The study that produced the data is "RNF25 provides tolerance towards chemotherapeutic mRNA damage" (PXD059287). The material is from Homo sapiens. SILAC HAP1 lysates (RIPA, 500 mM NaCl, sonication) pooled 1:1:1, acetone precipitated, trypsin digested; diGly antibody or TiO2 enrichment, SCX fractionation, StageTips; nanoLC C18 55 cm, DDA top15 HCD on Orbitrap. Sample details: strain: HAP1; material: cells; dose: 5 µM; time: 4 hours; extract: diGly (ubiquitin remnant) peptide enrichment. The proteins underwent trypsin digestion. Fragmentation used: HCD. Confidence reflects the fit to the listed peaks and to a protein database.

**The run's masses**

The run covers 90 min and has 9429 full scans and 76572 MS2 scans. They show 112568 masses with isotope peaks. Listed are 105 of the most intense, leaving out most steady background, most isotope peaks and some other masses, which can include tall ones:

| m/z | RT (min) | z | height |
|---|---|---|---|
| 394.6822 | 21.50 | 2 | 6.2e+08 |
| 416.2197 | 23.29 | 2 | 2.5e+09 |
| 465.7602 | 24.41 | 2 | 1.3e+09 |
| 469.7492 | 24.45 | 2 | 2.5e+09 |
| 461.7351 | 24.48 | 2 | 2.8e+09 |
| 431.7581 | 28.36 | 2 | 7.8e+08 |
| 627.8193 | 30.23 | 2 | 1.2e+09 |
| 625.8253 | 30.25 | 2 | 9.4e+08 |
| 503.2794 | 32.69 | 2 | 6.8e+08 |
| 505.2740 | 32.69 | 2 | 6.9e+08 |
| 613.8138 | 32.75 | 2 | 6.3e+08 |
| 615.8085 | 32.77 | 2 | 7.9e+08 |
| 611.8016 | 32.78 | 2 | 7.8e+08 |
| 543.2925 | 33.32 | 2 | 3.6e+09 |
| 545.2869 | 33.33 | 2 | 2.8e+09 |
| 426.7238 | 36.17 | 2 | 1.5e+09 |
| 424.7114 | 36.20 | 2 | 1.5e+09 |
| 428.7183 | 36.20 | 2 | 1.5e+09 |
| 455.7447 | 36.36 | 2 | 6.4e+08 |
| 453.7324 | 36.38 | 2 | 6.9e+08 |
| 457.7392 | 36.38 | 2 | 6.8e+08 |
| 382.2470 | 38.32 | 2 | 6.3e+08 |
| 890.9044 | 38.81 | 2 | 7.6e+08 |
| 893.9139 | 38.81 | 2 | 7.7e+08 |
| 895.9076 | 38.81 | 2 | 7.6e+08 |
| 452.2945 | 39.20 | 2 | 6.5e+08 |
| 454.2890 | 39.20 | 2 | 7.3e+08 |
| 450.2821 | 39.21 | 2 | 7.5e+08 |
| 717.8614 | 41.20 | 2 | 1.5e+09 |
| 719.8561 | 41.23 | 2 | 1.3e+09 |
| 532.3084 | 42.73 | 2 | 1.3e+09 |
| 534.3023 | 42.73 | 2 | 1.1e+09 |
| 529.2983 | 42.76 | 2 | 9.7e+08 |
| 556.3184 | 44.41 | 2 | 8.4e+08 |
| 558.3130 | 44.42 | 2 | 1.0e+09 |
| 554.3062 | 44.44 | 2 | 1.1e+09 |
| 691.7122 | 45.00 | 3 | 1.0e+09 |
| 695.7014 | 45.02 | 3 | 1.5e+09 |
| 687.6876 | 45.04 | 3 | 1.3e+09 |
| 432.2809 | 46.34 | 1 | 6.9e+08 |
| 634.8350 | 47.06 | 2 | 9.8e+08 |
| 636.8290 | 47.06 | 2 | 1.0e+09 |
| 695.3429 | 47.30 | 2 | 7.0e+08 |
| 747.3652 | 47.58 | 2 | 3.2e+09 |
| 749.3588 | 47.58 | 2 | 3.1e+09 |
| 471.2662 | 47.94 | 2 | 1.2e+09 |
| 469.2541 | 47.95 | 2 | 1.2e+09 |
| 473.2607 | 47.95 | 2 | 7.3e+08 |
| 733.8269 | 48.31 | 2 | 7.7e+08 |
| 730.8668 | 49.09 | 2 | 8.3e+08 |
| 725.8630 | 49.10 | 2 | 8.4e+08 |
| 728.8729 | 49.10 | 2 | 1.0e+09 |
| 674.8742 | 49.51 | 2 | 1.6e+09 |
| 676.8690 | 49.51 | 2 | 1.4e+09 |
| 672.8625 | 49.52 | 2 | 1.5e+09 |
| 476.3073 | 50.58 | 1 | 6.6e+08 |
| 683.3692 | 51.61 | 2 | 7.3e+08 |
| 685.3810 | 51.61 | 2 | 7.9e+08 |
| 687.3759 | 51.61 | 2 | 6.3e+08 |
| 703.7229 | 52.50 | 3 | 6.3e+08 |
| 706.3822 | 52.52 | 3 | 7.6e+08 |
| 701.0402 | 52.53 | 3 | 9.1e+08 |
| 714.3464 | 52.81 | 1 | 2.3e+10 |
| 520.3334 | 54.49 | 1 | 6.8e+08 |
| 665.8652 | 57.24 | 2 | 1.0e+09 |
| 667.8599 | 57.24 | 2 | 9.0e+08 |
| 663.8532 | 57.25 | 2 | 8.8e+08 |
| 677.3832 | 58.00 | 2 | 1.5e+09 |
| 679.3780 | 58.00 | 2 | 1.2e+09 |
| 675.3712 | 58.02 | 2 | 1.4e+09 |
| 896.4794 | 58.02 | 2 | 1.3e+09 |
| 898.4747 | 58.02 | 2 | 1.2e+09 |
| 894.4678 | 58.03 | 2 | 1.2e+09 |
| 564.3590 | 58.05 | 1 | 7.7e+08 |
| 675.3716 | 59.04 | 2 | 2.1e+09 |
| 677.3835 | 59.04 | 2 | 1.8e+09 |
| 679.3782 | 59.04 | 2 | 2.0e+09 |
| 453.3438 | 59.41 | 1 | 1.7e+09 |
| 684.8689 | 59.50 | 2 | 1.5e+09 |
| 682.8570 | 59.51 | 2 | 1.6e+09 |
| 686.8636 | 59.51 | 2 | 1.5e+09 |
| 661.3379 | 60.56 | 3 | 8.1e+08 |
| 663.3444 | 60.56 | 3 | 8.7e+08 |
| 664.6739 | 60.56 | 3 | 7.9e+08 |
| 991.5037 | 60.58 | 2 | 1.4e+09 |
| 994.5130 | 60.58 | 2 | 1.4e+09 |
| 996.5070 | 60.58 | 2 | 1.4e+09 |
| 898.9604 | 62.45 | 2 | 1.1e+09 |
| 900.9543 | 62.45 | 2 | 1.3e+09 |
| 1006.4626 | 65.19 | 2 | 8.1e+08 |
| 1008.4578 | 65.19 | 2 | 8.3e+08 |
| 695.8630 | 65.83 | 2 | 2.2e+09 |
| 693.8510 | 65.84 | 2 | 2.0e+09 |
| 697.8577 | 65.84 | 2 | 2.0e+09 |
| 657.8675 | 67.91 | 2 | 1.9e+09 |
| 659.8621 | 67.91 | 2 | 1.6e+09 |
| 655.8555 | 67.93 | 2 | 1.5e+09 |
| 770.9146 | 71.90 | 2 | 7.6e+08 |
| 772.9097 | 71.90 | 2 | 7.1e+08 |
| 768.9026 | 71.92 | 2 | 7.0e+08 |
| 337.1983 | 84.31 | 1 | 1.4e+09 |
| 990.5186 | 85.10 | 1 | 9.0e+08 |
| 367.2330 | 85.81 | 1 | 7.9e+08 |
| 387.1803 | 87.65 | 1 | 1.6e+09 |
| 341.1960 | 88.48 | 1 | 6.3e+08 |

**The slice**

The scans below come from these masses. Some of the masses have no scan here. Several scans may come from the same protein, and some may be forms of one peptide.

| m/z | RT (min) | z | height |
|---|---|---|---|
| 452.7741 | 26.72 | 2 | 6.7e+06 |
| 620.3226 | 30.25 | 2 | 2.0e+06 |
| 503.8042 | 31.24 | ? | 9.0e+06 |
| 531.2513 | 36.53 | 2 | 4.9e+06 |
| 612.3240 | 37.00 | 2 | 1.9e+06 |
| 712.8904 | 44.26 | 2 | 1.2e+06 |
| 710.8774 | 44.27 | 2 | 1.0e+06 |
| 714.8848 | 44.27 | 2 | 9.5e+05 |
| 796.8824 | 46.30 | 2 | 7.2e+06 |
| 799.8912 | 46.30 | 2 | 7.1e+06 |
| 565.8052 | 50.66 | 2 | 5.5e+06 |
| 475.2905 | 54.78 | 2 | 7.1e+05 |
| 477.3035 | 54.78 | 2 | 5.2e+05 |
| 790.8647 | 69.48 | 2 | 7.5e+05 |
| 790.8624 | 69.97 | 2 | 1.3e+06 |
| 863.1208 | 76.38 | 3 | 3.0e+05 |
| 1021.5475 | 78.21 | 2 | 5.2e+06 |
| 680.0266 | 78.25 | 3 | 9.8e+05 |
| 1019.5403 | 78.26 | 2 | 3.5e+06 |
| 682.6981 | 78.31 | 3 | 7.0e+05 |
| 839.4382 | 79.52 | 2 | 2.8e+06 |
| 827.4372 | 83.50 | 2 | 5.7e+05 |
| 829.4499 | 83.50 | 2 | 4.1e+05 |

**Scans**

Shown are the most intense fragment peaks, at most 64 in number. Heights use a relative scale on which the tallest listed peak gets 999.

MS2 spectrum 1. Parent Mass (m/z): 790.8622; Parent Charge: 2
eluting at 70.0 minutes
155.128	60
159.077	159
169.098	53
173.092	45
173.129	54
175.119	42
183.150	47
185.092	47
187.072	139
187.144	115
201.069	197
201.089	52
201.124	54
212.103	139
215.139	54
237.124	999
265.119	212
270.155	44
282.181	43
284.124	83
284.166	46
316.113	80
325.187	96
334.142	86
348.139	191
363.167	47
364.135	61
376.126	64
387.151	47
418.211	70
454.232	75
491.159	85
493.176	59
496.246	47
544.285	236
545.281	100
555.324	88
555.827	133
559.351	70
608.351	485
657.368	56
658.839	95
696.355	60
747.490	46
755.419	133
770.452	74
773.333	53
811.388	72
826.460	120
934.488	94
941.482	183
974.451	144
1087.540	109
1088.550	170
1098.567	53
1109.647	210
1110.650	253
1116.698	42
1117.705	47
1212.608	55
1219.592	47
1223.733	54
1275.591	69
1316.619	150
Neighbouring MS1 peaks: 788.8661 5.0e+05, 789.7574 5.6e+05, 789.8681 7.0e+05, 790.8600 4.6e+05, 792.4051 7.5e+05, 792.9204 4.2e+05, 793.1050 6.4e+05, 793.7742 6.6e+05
Sequence: TYC[+125.0477]FDAFPNIEK[+8.0142] (0.90)
Interpreted peaks: 237.124 [a2], 608.351 [y5], 265.119 [b2], 941.482 [y8], 1088.550 [y9], 1316.619 [y10], 755.419 [y6], 826.460 [y7], 325.187 [internal-PNI], 334.142 [internal-FDA], 491.159 [internal-C[+125.0477]FD], 454.232 [internal-PNIE], 155.128 [y1], 493.176 [b3], 284.166 [y2]

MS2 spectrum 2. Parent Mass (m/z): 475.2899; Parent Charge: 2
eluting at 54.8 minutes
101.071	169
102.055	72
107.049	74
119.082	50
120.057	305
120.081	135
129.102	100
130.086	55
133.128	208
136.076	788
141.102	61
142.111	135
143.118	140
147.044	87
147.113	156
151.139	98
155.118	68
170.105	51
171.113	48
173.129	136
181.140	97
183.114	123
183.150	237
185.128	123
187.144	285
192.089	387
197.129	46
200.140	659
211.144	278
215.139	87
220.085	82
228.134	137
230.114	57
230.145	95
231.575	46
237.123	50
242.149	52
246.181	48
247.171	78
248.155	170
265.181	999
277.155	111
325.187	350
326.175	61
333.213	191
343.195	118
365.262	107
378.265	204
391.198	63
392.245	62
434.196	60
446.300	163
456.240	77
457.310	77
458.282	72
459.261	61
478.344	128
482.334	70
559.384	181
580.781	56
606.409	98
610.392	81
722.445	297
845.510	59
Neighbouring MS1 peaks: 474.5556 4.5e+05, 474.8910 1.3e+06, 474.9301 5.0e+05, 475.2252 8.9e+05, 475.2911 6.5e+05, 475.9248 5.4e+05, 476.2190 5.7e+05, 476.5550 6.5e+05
Sequence: NLYIISVK (0.99)
Interpreted peaks: 136.076 [imm(Y)], 200.140 [a2], 722.445 [y6], 333.213 [y3], 559.384 [y5], 446.300 [y4], 147.113 [y1], 228.134 [b2], 129.102 [y1-H2O], 215.139 [y4-NH3(2+)], 391.198 [b3], 130.086 [y1-NH3], 246.181 [y2]

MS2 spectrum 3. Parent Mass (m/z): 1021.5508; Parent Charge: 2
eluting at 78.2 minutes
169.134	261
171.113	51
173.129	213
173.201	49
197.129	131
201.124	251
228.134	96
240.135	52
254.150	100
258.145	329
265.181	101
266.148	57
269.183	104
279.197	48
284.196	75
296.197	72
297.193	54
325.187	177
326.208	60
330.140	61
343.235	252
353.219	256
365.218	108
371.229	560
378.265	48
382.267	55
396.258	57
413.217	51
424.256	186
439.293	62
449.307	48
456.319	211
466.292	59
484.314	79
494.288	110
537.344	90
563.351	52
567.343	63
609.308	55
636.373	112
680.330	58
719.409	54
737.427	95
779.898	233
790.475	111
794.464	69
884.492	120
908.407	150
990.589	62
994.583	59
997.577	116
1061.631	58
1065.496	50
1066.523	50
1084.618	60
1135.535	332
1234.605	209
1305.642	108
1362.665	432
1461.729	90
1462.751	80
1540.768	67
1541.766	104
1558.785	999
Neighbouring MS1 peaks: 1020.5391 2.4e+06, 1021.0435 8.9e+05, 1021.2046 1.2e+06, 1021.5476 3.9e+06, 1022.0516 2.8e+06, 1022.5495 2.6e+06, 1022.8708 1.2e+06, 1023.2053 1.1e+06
Sequence: ISLGLPVGAVINC[+125.0477]ADNTGAK[+4.0251] (0.90)
Interpreted peaks: 1558.785 [y15], 371.229 [b4], 1362.665 [y13], 1135.535 [y10], 258.145 [internal-SLG], 169.134 [internal-PV-CO], 353.219 [b4-H2O], 343.235 [a4], 201.124 [b2], 779.898 [y15(2+)], 173.129 [a2], 456.319 [a5], 1234.605 [y11], 424.256 [internal-PVGAV], 325.187 [internal-PVGA], 908.407 [y8], 197.129 [internal-PV], 494.288 [y5], 1305.642 [y12], 1541.766 [y15-NH3], 254.150 [internal-PVG], 228.134 [internal-IN], 537.344 [internal-PVGAVI], 1461.729 [y14], 484.314 [b5], 284.196 [internal-LGL], 296.197 [b3-H2O], 1540.768 [y15-H2O], 563.351 [b6-H2O], 240.135 [internal-SLG-H2O], 171.113 [internal-LG], 279.197 [y3]

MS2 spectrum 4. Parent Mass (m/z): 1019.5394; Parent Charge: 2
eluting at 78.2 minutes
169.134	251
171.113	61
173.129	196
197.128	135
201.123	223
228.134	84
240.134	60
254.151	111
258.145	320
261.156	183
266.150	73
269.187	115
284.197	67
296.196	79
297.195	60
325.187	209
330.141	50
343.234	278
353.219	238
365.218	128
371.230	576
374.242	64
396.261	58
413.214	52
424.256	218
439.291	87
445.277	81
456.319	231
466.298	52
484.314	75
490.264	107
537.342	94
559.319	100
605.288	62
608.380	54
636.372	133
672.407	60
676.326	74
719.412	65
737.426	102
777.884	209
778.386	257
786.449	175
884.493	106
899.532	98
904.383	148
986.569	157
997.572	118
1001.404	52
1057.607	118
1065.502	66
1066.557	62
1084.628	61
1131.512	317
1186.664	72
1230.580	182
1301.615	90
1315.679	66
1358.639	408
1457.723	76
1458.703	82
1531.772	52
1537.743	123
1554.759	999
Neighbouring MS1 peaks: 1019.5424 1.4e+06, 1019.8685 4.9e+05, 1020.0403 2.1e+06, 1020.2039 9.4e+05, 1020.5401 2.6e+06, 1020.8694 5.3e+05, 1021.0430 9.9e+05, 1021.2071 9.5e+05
Relative to scan 3, this peptide measures about 4.02 Da lighter. Recurring here: scan 3's b2, b4 and b5. Moved by the same mass: that scan's y5 to 490.264, y8 to 904.383, y10 to 1131.512, y11 to 1230.580, y12 to 1301.615.
Sequence: ISLGLPVGAVINC[+125.0477]ADNTGAK (0.90)
Interpreted peaks: 1554.759 [y15], 371.230 [b4], 1358.639 [y13], 258.145 [y3-NH3], 1131.512 [y10], 343.234 [a4], 778.386 [y15(2+) iso1], 169.134 [internal-PV-CO], 353.219 [b4-H2O], 456.319 [a5], 201.123 [b2], 424.256 [internal-PVGAV], 325.187 [internal-PVGA], 777.884 [y15(2+)], 173.129 [a2], 1230.580 [y11], 904.383 [y8], 197.128 [internal-PV], 1537.743 [y15-NH3], 254.151 [internal-PVG], 490.264 [y5], 537.342 [internal-PVGAVI], 1301.615 [y12], 228.134 [internal-IN], 296.196 [b3-H2O], 484.314 [b5], 676.326 [y7], 284.197 [internal-LGL], 605.288 [y6], 171.113 [internal-LG], 1531.772 [b15-NH3], 1001.404 [y9-NH3], 466.298 [b5-H2O]
Another precursor seems to contribute: TVPPAVTGITFLSGGQSEEEASINLNAINK (3+), giving 261.156 [y2], 374.242 [y3], 445.277 [y4], 559.319 [y5], 672.407 [y6], 786.449 [y7], 899.532 [y8], 986.569 [y9], 1057.607 [y10], 1315.679 [y12]

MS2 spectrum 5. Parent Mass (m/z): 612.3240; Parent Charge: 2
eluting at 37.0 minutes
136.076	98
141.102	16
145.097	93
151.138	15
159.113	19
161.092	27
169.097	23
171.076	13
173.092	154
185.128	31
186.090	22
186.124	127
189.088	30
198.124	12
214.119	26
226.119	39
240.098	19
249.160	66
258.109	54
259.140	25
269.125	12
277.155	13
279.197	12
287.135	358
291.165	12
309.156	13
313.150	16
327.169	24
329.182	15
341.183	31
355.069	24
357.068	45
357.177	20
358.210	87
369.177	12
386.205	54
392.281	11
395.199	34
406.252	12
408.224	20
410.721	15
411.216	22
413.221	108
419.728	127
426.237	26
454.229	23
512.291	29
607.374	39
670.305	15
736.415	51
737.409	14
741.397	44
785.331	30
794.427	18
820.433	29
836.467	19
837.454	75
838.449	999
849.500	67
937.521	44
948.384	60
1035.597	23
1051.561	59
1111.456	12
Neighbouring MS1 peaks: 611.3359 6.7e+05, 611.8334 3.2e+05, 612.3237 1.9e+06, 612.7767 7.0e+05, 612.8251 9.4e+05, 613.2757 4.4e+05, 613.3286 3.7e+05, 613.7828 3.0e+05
Sequence: TANVPQTVPMR[Label:13C(6)15N(4)] (0.99)
Interpreted peaks: 838.449 [y7], 287.135 [b3], 173.092 [b2], 186.124 [internal-NV-CO], 419.728 [y7(2+)], 413.221 [y3], 145.097 [a2], 358.210 [a4], 1051.561 [y9], 386.205 [b4], 741.397 [y6], 937.521 [y8], 226.119 [internal-PQ], 185.128 [y1], 820.433 [y7-H2O], 512.291 [y4], 426.237 [internal-VPQT], 214.119 [internal-NV], 259.140 [a3], 327.169 [internal-PQT], 411.216 [y7-NH3(2+)], 329.182 [internal-QTV], 410.721 [y7-H2O(2+)], 309.156 [internal-PQT-H2O], 198.124 [internal-PQ-CO], 269.125 [b3-H2O], 369.177 [b4-NH3]

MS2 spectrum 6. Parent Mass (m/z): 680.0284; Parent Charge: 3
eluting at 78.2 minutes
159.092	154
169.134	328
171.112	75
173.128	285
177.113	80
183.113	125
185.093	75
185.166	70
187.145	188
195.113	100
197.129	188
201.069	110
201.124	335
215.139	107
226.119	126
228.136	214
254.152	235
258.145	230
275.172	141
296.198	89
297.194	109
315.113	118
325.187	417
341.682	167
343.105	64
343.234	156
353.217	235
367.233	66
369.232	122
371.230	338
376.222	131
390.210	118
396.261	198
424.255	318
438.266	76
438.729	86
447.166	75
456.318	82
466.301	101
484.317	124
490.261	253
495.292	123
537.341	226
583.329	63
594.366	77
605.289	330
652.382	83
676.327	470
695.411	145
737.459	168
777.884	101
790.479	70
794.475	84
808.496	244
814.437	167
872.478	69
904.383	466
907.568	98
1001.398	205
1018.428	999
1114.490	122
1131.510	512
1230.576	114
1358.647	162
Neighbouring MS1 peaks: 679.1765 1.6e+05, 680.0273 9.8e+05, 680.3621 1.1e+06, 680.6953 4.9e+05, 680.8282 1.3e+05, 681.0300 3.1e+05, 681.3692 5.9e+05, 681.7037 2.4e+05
The same neutral mass as scan 4, in a different charge state and at about the same time. The peaks in common include that scan's y5, y6, y7, y8, y10, y11, y13 and y15(2+).
Sequence: ISLGLPVGAVINC[+125.0477]ADNTGAK (0.90)
Interpreted peaks: 1018.428 [y9], 1131.510 [y10], 676.327 [y7], 904.383 [y8], 325.187 [internal-PVGA], 371.230 [b4], 201.124 [b2], 605.289 [y6], 169.134 [internal-PV-CO], 424.255 [internal-PVGAV], 173.128 [a2], 490.261 [y5], 808.496 [b9], 254.152 [internal-PVG], 353.217 [b4-H2O], 258.145 [y3-NH3], 537.341 [internal-PVGAVI], 228.136 [internal-IN], 1001.398 [y9-NH3], 197.129 [internal-PV], 737.459 [b8], 1358.647 [y13], 343.234 [a4], 275.172 [y3], 376.222 [y4], 183.113 [b2-H2O], 484.317 [b5], 1114.490 [y10-NH3], 315.113 [internal-NC[+125.0477]-CO], 1230.576 [y11], 777.884 [y15(2+)], 466.301 [b5-H2O], 907.568 [b10], 296.198 [b3-H2O], 456.318 [a5], 171.112 [internal-LG], 790.479 [b9-H2O], 367.233 [internal-GLPV], 343.105 [internal-NC[+125.0477]]

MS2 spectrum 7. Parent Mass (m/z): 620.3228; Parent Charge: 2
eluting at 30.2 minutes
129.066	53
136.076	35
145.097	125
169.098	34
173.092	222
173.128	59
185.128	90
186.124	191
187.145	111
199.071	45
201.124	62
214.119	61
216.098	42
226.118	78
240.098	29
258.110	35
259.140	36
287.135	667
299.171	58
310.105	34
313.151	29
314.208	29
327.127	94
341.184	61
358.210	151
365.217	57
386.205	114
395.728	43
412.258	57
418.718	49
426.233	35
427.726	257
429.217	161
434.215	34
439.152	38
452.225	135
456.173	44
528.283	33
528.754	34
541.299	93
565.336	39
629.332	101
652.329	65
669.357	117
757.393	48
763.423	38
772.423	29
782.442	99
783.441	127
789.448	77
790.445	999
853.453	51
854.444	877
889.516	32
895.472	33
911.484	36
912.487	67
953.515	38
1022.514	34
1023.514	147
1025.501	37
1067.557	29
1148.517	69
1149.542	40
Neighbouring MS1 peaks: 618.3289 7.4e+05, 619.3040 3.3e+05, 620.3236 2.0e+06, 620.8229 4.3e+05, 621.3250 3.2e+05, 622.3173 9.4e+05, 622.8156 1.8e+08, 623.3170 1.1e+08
Relative to scan 5, the neutral mass is about 16.00 Da heavier. Recurring here: that scan's b2, b3, b4 and y1. Shifted by that mass, divided by the ion's charge: that scan's y3 to 429.217, y4 to 528.283, y6 to 757.393, y7 to 854.444, y7(2+) to 427.726.
Sequence: TANVPQTVPM[Oxidation]R[Label:13C(6)15N(4)] (0.99)
Interpreted peaks: 790.445 [y7-CH4SO], 854.444 [y7], 287.135 [b3], 427.726 [y7(2+)], 173.092 [b2], 186.124 [internal-NV-CO], 429.217 [y3], 358.210 [a4], 145.097 [a2], 386.205 [b4], 629.332 [y5], 185.128 [y1], 226.118 [internal-PQ], 201.124 [internal-TV], 214.119 [internal-NV], 173.128 [internal-TV-CO], 365.217 [y3-CH4SO], 418.718 [y7-H2O(2+)], 757.393 [y6], 395.728 [y7-CH4SO(2+)], 565.336 [y5-CH4SO], 953.515 [y8], 259.140 [a3], 426.233 [internal-VPQT], 528.283 [y4], 889.516 [y8-CH4SO], 1067.557 [y9]

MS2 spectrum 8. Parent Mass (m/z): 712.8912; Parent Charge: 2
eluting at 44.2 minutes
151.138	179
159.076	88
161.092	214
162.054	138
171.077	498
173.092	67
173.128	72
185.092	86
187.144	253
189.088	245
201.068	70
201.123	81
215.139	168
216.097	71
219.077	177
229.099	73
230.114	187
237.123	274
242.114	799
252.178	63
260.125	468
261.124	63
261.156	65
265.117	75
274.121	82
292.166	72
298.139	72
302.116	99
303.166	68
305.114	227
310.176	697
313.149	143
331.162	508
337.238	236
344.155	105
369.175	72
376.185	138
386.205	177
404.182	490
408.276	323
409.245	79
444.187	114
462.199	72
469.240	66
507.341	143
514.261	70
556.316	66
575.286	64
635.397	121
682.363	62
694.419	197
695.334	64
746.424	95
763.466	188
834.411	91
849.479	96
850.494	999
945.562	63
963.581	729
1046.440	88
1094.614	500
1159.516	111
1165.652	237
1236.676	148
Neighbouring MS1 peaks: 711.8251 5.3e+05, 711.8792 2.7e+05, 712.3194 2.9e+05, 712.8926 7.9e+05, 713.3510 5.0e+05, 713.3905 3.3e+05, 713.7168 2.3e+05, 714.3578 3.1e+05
Sequence: TSAAMLSQQVASVK[Label:2H(4)] (0.99)
Interpreted peaks: 850.494 [y8], 242.114 [b3-H2O], 963.581 [y9], 331.162 [b4], 1094.614 [y10], 171.077 [b2-H2O], 260.125 [b3], 408.276 [y4], 189.088 [b2], 1165.652 [y11], 337.238 [y3], 161.092 [a2], 763.466 [y7], 230.114 [internal-SAA], 151.138 [y1], 386.205 [internal-QVAS], 1236.676 [y12], 313.149 [b4-H2O], 507.341 [y5], 635.397 [y6], 444.187 [b5-H2O], 344.155 [internal-SQQ], 746.424 [y7-NH3], 159.076 [internal-SA], 274.121 [internal-AAM], 201.123 [internal-LS], 462.199 [b5], 173.128 [internal-LS-CO], 216.097 [internal-SQ], 303.166 [a4], 575.286 [b6], 945.562 [y9-H2O]

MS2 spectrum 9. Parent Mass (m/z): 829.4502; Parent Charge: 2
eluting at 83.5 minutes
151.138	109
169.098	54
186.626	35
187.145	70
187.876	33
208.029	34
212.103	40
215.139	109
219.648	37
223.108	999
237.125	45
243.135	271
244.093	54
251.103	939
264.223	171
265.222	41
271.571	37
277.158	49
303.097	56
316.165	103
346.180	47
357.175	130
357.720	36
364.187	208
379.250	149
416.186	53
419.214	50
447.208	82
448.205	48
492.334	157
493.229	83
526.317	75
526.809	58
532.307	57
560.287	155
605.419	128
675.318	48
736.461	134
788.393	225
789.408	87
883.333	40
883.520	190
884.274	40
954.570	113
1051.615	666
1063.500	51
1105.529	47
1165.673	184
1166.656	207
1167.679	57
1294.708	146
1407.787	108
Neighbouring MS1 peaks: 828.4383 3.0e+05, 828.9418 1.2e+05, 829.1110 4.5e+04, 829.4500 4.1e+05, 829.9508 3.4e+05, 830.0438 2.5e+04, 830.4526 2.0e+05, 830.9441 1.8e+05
Sequence: SYLENPAFMLLDLK[Label:2H(4)] (0.99)
Interpreted peaks: 223.108 [a2], 251.103 [b2], 1051.615 [y9], 243.135 [internal-LE], 364.187 [b3], 883.520 [y7], 1165.673 [y10], 264.223 [y2], 492.334 [y4], 560.287 [internal-PAFML], 379.250 [y3], 1294.708 [y11], 736.461 [y6], 357.175 [internal-LEN], 605.419 [y5], 954.570 [y8], 151.138 [y1], 215.139 [internal-LE-CO], 1407.787 [y12], 316.165 [internal-PAF], 493.229 [b4], 447.208 [internal-PAFM], 526.317 [y9(2+)], 169.098 [internal-PA], 244.093 [internal-EN], 346.180 [b3-H2O], 212.103 [internal-NP]

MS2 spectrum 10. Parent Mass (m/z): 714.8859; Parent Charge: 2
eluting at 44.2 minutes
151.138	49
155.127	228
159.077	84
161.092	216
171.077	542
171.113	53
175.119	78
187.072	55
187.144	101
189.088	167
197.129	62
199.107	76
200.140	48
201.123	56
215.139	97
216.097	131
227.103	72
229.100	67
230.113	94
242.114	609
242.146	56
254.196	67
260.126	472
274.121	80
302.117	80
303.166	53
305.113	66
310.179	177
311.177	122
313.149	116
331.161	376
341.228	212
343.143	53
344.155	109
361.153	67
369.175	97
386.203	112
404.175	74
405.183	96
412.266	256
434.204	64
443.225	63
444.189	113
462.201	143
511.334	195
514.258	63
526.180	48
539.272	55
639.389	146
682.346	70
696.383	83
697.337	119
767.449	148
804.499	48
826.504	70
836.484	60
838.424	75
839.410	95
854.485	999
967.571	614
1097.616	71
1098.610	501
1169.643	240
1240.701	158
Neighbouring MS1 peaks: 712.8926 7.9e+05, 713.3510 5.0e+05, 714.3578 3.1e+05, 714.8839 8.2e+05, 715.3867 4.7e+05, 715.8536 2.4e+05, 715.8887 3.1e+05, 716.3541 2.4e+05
Relative to scan 8, the neutral mass is about 3.99 Da heavier. Shared peaks include that scan's b2, b3, b4 and b5. Shifted by that mass: that scan's y1 to 155.127, y3 to 341.228, y4 to 412.266, y5 to 511.334, y6 to 639.389.
Sequence: TSAAMLSQQVASVK[Label:13C(6)15N(2)] (0.99)
Interpreted peaks: 854.485 [y8], 967.571 [y9], 242.114 [b3-H2O], 171.077 [b2-H2O], 1098.610 [y10], 260.126 [b3], 331.161 [b4], 412.266 [y4], 1169.643 [y11], 155.127 [y1], 161.092 [a2], 341.228 [y3], 511.334 [y5], 189.088 [b2], 1240.701 [y12], 767.449 [y7], 639.389 [y6], 462.201 [b5], 216.097 [internal-SQ], 313.149 [b4-H2O], 444.189 [b5-H2O], 386.203 [internal-QVAS], 344.155 [internal-SQQ], 230.113 [internal-SAA], 159.077 [internal-SA], 274.121 [internal-AAM], 361.153 [internal-SAAM], 254.196 [y2], 443.225 [internal-SQQV], 836.484 [y8-H2O], 201.123 [internal-LS], 171.113 [internal-VA], 303.166 [a4]

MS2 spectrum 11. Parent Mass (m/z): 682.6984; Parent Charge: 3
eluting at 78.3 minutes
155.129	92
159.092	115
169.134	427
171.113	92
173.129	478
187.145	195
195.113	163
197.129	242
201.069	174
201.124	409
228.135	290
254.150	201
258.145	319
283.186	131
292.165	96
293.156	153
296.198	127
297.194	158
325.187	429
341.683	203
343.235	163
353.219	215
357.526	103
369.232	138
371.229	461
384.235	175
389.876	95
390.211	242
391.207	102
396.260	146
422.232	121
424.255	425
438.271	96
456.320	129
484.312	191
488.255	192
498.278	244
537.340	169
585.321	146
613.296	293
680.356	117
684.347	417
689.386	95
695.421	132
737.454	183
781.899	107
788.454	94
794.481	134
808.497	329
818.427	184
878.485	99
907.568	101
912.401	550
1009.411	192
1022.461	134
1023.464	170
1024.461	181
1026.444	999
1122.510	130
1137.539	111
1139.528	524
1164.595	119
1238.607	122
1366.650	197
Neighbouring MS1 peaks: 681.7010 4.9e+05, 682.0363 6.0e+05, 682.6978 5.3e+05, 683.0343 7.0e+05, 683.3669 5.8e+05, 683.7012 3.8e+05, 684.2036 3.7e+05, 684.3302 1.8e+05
Relative to scan 4, this peptide measures about 8.01 Da heavier. Shared peaks include scan 4's b2, b4 and b5. Shifted by that mass: that scan's y5 to 498.278, y6 to 613.296, y7 to 684.347, y8 to 912.401, y10 to 1139.528.
Sequence: ISLGLPVGAVINC[+125.0477]ADNTGAK[+8.0142] (0.90)
Interpreted peaks: 1026.444 [y9], 912.401 [y8], 1139.528 [y10], 173.129 [a2], 371.229 [b4], 325.187 [internal-PVGA], 169.134 [internal-PV-CO], 424.255 [internal-PVGAV], 684.347 [y7], 201.124 [b2], 808.497 [b9], 258.145 [internal-SLG], 613.296 [y6], 228.135 [internal-IN], 498.278 [y5], 197.129 [internal-PV], 353.219 [b4-H2O], 254.150 [internal-PVG], 1366.650 [y13], 1009.411 [y9-NH3], 484.312 [b5], 737.454 [b8], 384.235 [y4], 537.340 [internal-PVGAVI], 343.235 [a4], 283.186 [y3], 1122.510 [y10-NH3], 456.320 [a5], 296.198 [b3-H2O], 1238.607 [y11], 781.899 [y15(2+)], 907.568 [b10], 155.129 [y1], 171.113 [internal-LG]

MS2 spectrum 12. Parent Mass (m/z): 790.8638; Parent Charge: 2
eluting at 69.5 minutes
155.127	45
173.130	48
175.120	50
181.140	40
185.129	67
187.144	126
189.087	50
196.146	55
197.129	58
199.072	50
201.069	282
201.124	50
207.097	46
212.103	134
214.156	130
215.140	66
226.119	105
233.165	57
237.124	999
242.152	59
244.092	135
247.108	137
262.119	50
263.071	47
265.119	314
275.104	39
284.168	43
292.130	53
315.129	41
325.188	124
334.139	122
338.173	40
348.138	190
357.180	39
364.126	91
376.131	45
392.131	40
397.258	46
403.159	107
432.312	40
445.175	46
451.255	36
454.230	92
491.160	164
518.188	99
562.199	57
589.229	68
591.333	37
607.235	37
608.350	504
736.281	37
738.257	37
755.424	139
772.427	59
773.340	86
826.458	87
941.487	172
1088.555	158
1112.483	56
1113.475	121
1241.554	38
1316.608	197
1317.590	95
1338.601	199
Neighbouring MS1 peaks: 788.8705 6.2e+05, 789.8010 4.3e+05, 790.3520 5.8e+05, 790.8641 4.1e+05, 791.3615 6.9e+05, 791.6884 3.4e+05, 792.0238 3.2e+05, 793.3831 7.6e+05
Same precursor as scan 1. Recurring here: scan 1's y1, y2, y5, y6, y7, y8, y9 and y10.
Sequence: TYC[+125.0477]FDAFPNIEK[+8.0142] (0.90)
Interpreted peaks: 237.124 [a2], 608.350 [y5], 265.119 [b2], 1316.608 [y10], 348.138 [internal-C[+125.0477]F-CO], 941.487 [y8], 491.160 [internal-C[+125.0477]FD], 1088.555 [y9], 755.424 [y6], 247.108 [b2-H2O], 212.103 [internal-PN], 325.188 [internal-PNI], 334.139 [internal-FDA], 454.230 [internal-PNIE], 826.458 [y7], 562.199 [internal-C[+125.0477]FDA], 397.258 [y3], 155.127 [y1], 376.131 [internal-C[+125.0477]F], 284.168 [y2], 392.131 [internal-YC[+125.0477]], 357.180 [internal-NIE], 591.333 [y5-NH3]

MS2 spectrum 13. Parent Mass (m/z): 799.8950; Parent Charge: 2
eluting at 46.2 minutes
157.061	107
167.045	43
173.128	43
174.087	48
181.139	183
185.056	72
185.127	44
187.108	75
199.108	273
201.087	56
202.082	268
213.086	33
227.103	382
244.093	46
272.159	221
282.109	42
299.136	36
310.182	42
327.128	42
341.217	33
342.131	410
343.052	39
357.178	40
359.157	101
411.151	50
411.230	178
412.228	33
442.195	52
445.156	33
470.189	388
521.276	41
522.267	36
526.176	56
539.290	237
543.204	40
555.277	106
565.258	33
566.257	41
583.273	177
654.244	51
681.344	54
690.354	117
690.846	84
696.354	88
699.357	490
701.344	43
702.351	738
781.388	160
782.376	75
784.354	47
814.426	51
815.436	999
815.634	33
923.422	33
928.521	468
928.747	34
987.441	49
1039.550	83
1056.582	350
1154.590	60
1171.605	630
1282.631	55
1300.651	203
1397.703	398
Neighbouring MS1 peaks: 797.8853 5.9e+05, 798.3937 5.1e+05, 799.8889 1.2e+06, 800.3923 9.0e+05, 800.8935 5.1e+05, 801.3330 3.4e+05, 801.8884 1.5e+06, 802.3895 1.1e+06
Sequence: SNPEDQILYQTER[Label:13C(6)] (0.99)
Interpreted peaks: 815.436 [y6], 702.351 [y5], 1171.605 [y9], 699.357 [y11(2+)], 928.521 [y7], 342.131 [internal-PED], 1397.703 [y11], 470.189 [internal-PEDQ], 227.103 [internal-PE], 1056.582 [y8], 199.108 [internal-PE-CO], 202.082 [b2], 539.290 [y4], 1300.651 [y10], 181.139 [y1], 411.230 [y3], 583.273 [internal-PEDQI], 690.354 [y11-H2O(2+)], 359.157 [internal-QTE], 696.354 [internal-PEDQIL], 690.846 [y11-NH3(2+)], 1039.550 [y8-NH3], 185.056 [b2-NH3], 1154.590 [y9-NH3], 526.176 [b5-NH3], 1282.631 [y10-H2O], 654.244 [b6-NH3], 411.151 [b4-NH3], 174.087 [a2], 784.354 [b7], 244.093 [internal-DQ], 310.182 [y2], 282.109 [b3-NH3], 521.276 [y4-H2O], 357.178 [internal-DQI], 543.204 [b5], 299.136 [b3], 522.267 [y4-NH3]

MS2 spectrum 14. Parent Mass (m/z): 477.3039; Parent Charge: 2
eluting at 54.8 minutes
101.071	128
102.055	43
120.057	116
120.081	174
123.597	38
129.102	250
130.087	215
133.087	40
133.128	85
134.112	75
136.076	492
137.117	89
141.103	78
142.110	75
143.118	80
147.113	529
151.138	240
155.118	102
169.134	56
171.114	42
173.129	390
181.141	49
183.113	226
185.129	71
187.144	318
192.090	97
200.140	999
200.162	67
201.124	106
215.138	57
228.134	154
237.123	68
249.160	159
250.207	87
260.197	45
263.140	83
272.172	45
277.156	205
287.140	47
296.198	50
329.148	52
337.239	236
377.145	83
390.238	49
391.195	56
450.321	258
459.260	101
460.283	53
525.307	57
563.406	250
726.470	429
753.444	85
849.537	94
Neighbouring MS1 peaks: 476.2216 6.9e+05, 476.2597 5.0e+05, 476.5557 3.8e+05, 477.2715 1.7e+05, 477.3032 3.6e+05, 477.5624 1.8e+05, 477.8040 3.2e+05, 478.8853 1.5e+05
Relative to scan 2, the neutral mass is about 4.03 Da heavier. Recurring here: that scan's b2 and b3. Moved by the same mass: scan 2's y1 to 151.138, y2 to 250.207, y3 to 337.239, y4 to 450.321, y5 to 563.406.
Sequence: NLYIISVK[Label:2H(4)] (0.99)
Interpreted peaks: 200.140 [a2], 136.076 [imm(Y)], 726.470 [y6], 173.129 [internal-IS-CO], 450.321 [y4], 563.406 [y5], 151.138 [y1], 337.239 [y3], 183.113 [internal-IS-H2O], 277.156 [internal-LY], 249.160 [internal-LY-CO], 228.134 [b2], 201.124 [internal-IS], 250.207 [y2], 133.128 [y1-H2O], 134.112 [y1-NH3], 391.195 [b3], 390.238 [internal-LYI]

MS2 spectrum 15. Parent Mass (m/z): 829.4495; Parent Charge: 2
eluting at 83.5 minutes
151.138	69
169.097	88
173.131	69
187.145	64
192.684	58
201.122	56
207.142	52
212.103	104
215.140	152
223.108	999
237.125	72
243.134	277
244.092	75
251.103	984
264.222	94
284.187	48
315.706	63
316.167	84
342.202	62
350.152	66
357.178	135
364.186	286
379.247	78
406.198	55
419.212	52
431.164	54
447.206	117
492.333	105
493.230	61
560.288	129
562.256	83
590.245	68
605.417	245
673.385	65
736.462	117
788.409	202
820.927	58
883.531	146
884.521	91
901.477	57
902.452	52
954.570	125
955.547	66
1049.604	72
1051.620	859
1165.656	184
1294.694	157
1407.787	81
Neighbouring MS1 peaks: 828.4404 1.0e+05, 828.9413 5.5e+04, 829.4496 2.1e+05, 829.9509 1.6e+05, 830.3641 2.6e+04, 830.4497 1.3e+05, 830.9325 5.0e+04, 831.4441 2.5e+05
The same precursor as scan 9 and at about the same time. The peaks in common include scan 9's y5, y6, y7, y8, y9, y10, y11 and y12.
Sequence: SYLENPAFMLLDLK[Label:2H(4)] (0.99)
Interpreted peaks: 223.108 [a2], 251.103 [b2], 1051.620 [y9], 364.186 [b3], 243.134 [internal-LE], 605.417 [y5], 1165.656 [y10], 1294.694 [y11], 215.140 [internal-LE-CO], 883.531 [y7], 357.178 [internal-LEN], 560.288 [internal-PAFML], 954.570 [y8], 736.462 [y6], 447.206 [internal-PAFM], 492.333 [y4], 212.103 [internal-NP], 264.222 [y2], 169.097 [internal-PA], 316.167 [internal-PAF], 1407.787 [y12], 379.247 [y3], 244.092 [internal-EN], 151.138 [y1], 590.245 [b5-NH3], 350.152 [internal-AFM], 342.202 [internal-LLD], 493.230 [b4], 820.927 [parent-NH3(2+)], 406.198 [internal-YLE]

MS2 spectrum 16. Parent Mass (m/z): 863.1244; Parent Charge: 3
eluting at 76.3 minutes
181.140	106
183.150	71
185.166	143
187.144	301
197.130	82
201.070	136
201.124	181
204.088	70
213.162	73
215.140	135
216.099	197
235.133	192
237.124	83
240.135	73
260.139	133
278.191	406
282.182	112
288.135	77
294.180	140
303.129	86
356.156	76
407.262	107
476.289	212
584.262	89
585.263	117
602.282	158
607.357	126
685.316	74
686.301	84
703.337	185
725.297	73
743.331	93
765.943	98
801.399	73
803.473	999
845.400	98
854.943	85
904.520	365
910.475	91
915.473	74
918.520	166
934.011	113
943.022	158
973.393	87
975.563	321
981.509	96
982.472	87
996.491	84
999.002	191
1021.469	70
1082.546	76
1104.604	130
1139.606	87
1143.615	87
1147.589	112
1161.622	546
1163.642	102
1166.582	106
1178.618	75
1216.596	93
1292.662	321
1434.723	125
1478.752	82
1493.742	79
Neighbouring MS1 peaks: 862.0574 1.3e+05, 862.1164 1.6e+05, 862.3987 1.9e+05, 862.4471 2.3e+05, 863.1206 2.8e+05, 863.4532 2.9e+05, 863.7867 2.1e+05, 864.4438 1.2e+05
Sequence: TNSAEVTPPVLSVMGEATPVSIEPR[Label:13C(6)] (0.99)
Interpreted peaks: 803.473 [y7], 1161.622 [y11], 278.191 [y2], 904.520 [y8], 975.563 [y9], 1292.662 [y12], 216.099 [b2], 703.337 [b7], 201.124 [internal-VT], 943.022 [y18(2+)], 602.282 [b6], 185.166 [internal-VL-CO], 294.180 [internal-PPV], 1104.604 [y10], 607.357 [y5], 585.263 [b6-NH3], 934.011 [y18-H2O(2+)], 181.140 [y1], 584.262 [b6-H2O], 1143.615 [y11-H2O], 303.129 [b3], 996.491 [b10], 686.301 [b7-NH3], 197.130 [internal-PV], 1478.752 [y14], 356.156 [b4-H2O], 1178.618 [b12-H2O], 685.316 [b7-H2O], 213.162 [internal-VL]

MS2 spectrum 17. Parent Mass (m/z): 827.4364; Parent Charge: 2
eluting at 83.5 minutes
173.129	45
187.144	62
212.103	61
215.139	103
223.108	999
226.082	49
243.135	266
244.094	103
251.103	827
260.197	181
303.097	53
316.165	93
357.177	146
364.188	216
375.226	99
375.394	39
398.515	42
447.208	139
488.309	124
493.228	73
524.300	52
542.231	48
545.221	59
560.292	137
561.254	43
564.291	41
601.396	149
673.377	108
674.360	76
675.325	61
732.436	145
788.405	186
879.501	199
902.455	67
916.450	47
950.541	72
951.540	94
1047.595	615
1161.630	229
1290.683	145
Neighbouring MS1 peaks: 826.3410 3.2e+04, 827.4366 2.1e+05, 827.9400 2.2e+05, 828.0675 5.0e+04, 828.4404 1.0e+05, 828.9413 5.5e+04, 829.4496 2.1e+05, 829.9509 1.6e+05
Compared with scan 15, the neutral mass is about 4.03 Da lighter. The peaks in common include scan 15's b2, b3 and b4. Moved by the same mass: scan 15's y2 to 260.197, y3 to 375.226, y4 to 488.309, y5 to 601.396, y6 to 732.436.
Sequence: SYLENPAFMLLDLK (0.99)
Interpreted peaks: 223.108 [a2], 251.103 [b2], 1047.595 [y9], 243.135 [internal-LE], 1161.630 [y10], 364.188 [b3], 879.501 [y7], 260.197 [y2], 601.396 [y5], 357.177 [internal-LEN], 732.436 [y6], 1290.683 [y11], 447.208 [internal-PAFM], 560.292 [internal-PAFML], 488.309 [y4], 673.377 [internal-PAFMLL], 215.139 [internal-LE-CO], 244.094 [internal-EN], 375.226 [y3], 316.165 [internal-PAF], 493.228 [b4], 950.541 [y8], 212.103 [internal-NP], 524.300 [y9(2+)], 226.082 [internal-EN-H2O]

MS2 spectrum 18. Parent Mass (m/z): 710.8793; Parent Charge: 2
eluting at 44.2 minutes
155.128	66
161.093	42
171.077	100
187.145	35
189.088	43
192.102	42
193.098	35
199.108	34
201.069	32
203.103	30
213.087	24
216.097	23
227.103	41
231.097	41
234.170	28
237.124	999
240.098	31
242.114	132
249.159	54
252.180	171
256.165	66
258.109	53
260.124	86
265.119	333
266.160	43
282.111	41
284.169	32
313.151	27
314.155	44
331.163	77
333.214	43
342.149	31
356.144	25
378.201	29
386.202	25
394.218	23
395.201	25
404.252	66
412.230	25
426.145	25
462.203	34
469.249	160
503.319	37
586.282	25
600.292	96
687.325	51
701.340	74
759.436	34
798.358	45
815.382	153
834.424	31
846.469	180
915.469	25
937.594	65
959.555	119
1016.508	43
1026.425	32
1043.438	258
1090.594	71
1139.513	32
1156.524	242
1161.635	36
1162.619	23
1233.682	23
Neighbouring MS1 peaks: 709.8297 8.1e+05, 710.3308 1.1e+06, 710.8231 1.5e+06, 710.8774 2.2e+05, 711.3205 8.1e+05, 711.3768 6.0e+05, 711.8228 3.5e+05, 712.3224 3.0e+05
Against scan 8, this peptide measures about 4.02 Da lighter. The peaks in common include scan 8's b2, b3, b4 and b5. Moved by the same mass: that scan's y3 to 333.214, y4 to 404.252, y5 to 503.319, y7 to 759.436, y8 to 846.469.
Sequence: TSAAMLSQQVASVK (0.99)
Interpreted peaks: 846.469 [y8], 242.114 [b3-H2O], 959.555 [y9], 171.077 [b2-H2O], 260.124 [b3], 331.163 [b4], 1090.594 [y10], 404.252 [y4], 333.214 [y3], 189.088 [b2], 161.093 [a2], 503.319 [y5], 1161.635 [y11], 462.203 [b5], 759.436 [y7], 313.151 [b4-H2O], 386.202 [internal-QVAS]

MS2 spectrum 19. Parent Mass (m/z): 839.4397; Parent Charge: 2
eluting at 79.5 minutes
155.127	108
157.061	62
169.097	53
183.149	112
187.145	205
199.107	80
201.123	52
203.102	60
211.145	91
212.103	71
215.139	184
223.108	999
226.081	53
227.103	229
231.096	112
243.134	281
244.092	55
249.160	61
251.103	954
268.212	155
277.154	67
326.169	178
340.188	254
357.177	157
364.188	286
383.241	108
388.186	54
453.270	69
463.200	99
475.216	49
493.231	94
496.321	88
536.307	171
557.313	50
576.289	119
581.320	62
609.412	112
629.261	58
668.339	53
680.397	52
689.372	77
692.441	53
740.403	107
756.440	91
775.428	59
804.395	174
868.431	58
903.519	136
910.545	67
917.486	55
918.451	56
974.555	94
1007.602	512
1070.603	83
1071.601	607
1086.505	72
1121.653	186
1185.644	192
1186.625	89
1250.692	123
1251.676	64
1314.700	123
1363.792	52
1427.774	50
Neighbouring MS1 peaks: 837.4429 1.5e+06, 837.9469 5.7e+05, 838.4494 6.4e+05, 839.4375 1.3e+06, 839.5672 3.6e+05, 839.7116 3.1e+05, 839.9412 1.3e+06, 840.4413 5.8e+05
Compared with scan 17, this peptide measures about 24.01 Da heavier. The peaks in common include scan 17's b2, b3 and b4. Shifted by that mass, divided by the ion's charge: that scan's y6 to 756.440, y7 to 903.519, y8 to 974.555, y9 to 1071.601, y9(2+) to 536.307.
Sequence: SYLENPAFM[Oxidation]LLDLK[Label:13C(6)15N(2)] (0.99)
Interpreted peaks: 223.108 [a2], 251.103 [b2], 1071.601 [y9], 1007.602 [y9-CH4SO], 364.188 [b3], 243.134 [internal-LE], 1185.644 [y10], 1121.653 [y10-CH4SO], 215.139 [internal-LE-CO], 536.307 [y9(2+)], 357.177 [internal-LEN], 268.212 [y2], 903.519 [y7], 1314.700 [y11], 1250.692 [y11-CH4SO], 576.289 [internal-PAFM[Oxidation]L], 609.412 [y5], 155.127 [y1], 383.241 [y3], 463.200 [internal-PAFM[Oxidation]], 974.555 [y8], 493.231 [b4], 756.440 [y6], 496.321 [y4], 689.372 [internal-PAFM[Oxidation]LL], 212.103 [internal-NP], 277.154 [internal-YL], 910.545 [y8-CH4SO], 249.160 [internal-YL-CO], 244.092 [internal-EN], 226.081 [internal-EN-H2O], 692.441 [y6-CH4SO], 169.097 [internal-PA], 1427.774 [y12], 475.216 [b4-H2O]

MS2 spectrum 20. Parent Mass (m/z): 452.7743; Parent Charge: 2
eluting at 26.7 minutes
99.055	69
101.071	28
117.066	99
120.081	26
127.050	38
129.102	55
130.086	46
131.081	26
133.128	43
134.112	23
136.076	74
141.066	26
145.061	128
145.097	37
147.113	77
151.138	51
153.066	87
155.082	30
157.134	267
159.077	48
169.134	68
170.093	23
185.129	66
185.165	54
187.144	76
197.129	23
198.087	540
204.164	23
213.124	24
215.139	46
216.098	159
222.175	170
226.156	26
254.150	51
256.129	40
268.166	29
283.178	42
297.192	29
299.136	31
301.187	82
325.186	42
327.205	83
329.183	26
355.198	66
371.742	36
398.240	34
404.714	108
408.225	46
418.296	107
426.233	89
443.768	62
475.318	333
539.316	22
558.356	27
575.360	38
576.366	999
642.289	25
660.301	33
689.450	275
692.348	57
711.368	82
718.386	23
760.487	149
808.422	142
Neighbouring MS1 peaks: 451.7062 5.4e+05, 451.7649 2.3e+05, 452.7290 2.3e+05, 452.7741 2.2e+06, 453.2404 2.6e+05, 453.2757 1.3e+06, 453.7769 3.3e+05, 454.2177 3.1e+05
Sequence: GSAITGPVAK[Label:2H(4)] (0.99)
Interpreted peaks: 576.366 [y6], 198.087 [b3-H2O], 475.318 [y5], 689.450 [y7], 157.134 [internal-AI-CO], 222.175 [y2], 216.098 [b3], 760.487 [y8], 145.061 [b2], 418.296 [y4], 117.066 [a2], 301.187 [a4], 187.144 [internal-IT-CO], 169.134 [internal-PV-CO], 355.198 [internal-TGPV], 185.129 [internal-AI], 443.768 [parent-H2O(2+)], 151.138 [y1], 254.150 [internal-GPV], 159.077 [internal-SA], 215.139 [internal-IT], 133.128 [y1-H2O], 325.186 [internal-GPVA], 256.129 [internal-TGP], 127.050 [b2-H2O], 371.742 [y8-H2O(2+)], 155.082 [internal-GP], 268.166 [internal-PVA], 558.356 [y6-H2O], 329.183 [b4], 141.066 [internal-SA-H2O], 131.081 [internal-SA-CO], 134.112 [y1-NH3], 197.129 [internal-PV], 204.164 [y2-H2O]

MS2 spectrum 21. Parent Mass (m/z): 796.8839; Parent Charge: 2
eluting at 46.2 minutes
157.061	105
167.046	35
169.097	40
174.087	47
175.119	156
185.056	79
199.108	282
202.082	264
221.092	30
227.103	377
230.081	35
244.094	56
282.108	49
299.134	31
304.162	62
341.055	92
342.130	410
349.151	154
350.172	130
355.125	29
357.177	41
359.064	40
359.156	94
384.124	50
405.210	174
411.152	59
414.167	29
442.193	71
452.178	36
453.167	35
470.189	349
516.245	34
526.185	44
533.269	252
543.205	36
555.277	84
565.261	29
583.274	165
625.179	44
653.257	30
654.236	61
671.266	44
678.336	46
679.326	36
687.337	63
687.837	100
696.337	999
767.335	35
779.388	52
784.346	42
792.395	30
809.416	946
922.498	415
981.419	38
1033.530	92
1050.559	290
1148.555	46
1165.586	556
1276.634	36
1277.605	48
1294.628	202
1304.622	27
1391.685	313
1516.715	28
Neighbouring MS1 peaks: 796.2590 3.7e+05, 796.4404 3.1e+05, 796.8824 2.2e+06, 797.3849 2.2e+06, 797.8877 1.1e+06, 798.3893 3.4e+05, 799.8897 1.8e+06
Against scan 13, the neutral mass is about 6.02 Da lighter. The peaks in common include that scan's b2, b3, b5 and b7. Moved by the same mass: that scan's y1 to 175.119, y2 to 304.162, y3 to 405.210, y4 to 533.269, y5 to 696.337.
Sequence: SNPEDQILYQTER (0.99)
Interpreted peaks: 696.337 [y5], 809.416 [y6], 1165.586 [y9], 922.498 [y7], 342.130 [internal-PED], 227.103 [internal-PE], 470.189 [internal-PEDQ], 1391.685 [y11], 1050.559 [y8], 199.108 [internal-PE-CO], 202.082 [b2], 533.269 [y4], 1294.628 [y10], 405.210 [y3], 583.274 [internal-PEDQI], 175.119 [y1], 687.837 [y11-NH3(2+)], 359.156 [internal-QTE], 1033.530 [y8-NH3], 185.056 [b2-NH3], 687.337 [y11-H2O(2+)], 304.162 [y2], 654.236 [b6-NH3], 411.152 [b4-NH3], 244.094 [internal-DQ], 282.108 [b3-NH3], 1277.605 [y10-NH3], 174.087 [a2], 1148.555 [y9-NH3], 671.266 [b6], 784.346 [b7], 357.177 [internal-DQI], 543.205 [b5], 516.245 [y4-NH3], 299.134 [b3], 653.257 [b6-H2O], 792.395 [y6-NH3]

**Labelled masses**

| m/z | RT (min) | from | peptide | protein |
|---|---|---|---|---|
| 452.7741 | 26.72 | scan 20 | GSAITGPVAK[Label:2H(4)] | RPL23 |
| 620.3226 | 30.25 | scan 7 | TANVPQTVPM[Oxidation]R[Label:13C(6)15N(4)] | YAP1 |
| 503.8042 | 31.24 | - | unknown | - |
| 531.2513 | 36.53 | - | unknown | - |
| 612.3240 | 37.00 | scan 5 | TANVPQTVPMR[Label:13C(6)15N(4)] | YAP1 |
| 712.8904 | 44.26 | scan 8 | TSAAMLSQQVASVK[Label:2H(4)] | MIDEAS |
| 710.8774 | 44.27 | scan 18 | TSAAMLSQQVASVK | MIDEAS |
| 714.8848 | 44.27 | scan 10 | TSAAMLSQQVASVK[Label:13C(6)15N(2)] | MIDEAS |
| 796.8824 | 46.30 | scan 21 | SNPEDQILYQTER | MLEC |
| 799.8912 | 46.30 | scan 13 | SNPEDQILYQTER[Label:13C(6)] | MLEC |
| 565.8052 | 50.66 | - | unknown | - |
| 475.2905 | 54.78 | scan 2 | NLYIISVK | RPL23 |
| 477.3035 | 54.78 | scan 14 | NLYIISVK[Label:2H(4)] | RPL23 |
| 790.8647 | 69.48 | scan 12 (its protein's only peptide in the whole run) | TYC[+125.0477]FDAFPNIEK[+8.0142] | ABHD17A (rests on one peptide) |
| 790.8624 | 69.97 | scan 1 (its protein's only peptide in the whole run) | TYC[+125.0477]FDAFPNIEK[+8.0142] | ABHD17A (rests on one peptide) |
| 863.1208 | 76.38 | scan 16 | TNSAEVTPPVLSVMGEATPVSIEPR[Label:13C(6)] | MIDEAS |
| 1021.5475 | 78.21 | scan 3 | ISLGLPVGAVINC[+125.0477]ADNTGAK[+4.0251] | RPL23 |
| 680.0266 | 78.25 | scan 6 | ISLGLPVGAVINC[+125.0477]ADNTGAK | RPL23 |
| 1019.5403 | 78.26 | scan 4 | ISLGLPVGAVINC[+125.0477]ADNTGAK | RPL23 |
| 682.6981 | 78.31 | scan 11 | ISLGLPVGAVINC[+125.0477]ADNTGAK[+8.0142] | RPL23 |
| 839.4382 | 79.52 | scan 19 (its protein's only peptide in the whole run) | SYLENPAFM[Oxidation]LLDLK[Label:13C(6)15N(2)] | DBT (rests on one peptide) |
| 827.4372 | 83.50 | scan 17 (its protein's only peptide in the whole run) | SYLENPAFMLLDLK | DBT (rests on one peptide) |
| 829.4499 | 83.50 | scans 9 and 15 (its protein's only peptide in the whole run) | SYLENPAFMLLDLK[Label:2H(4)] | DBT (rests on one peptide) |

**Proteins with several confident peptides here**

- Scans 2, 3, 4, 6, 11, 14 and 20: 3 peptides of Large ribosomal subunit protein uL14 (RPL23, P62829). These scans cover residues 16-43 and 114-123 of its 140 residues.
- Scans 8, 10, 16 and 18: 2 peptides of Mitotic deacetylase-associated SANT domain protein (MIDEAS, Q6PJG2). These scans cover residues 83-96 and 698-722 of its 1045 residues.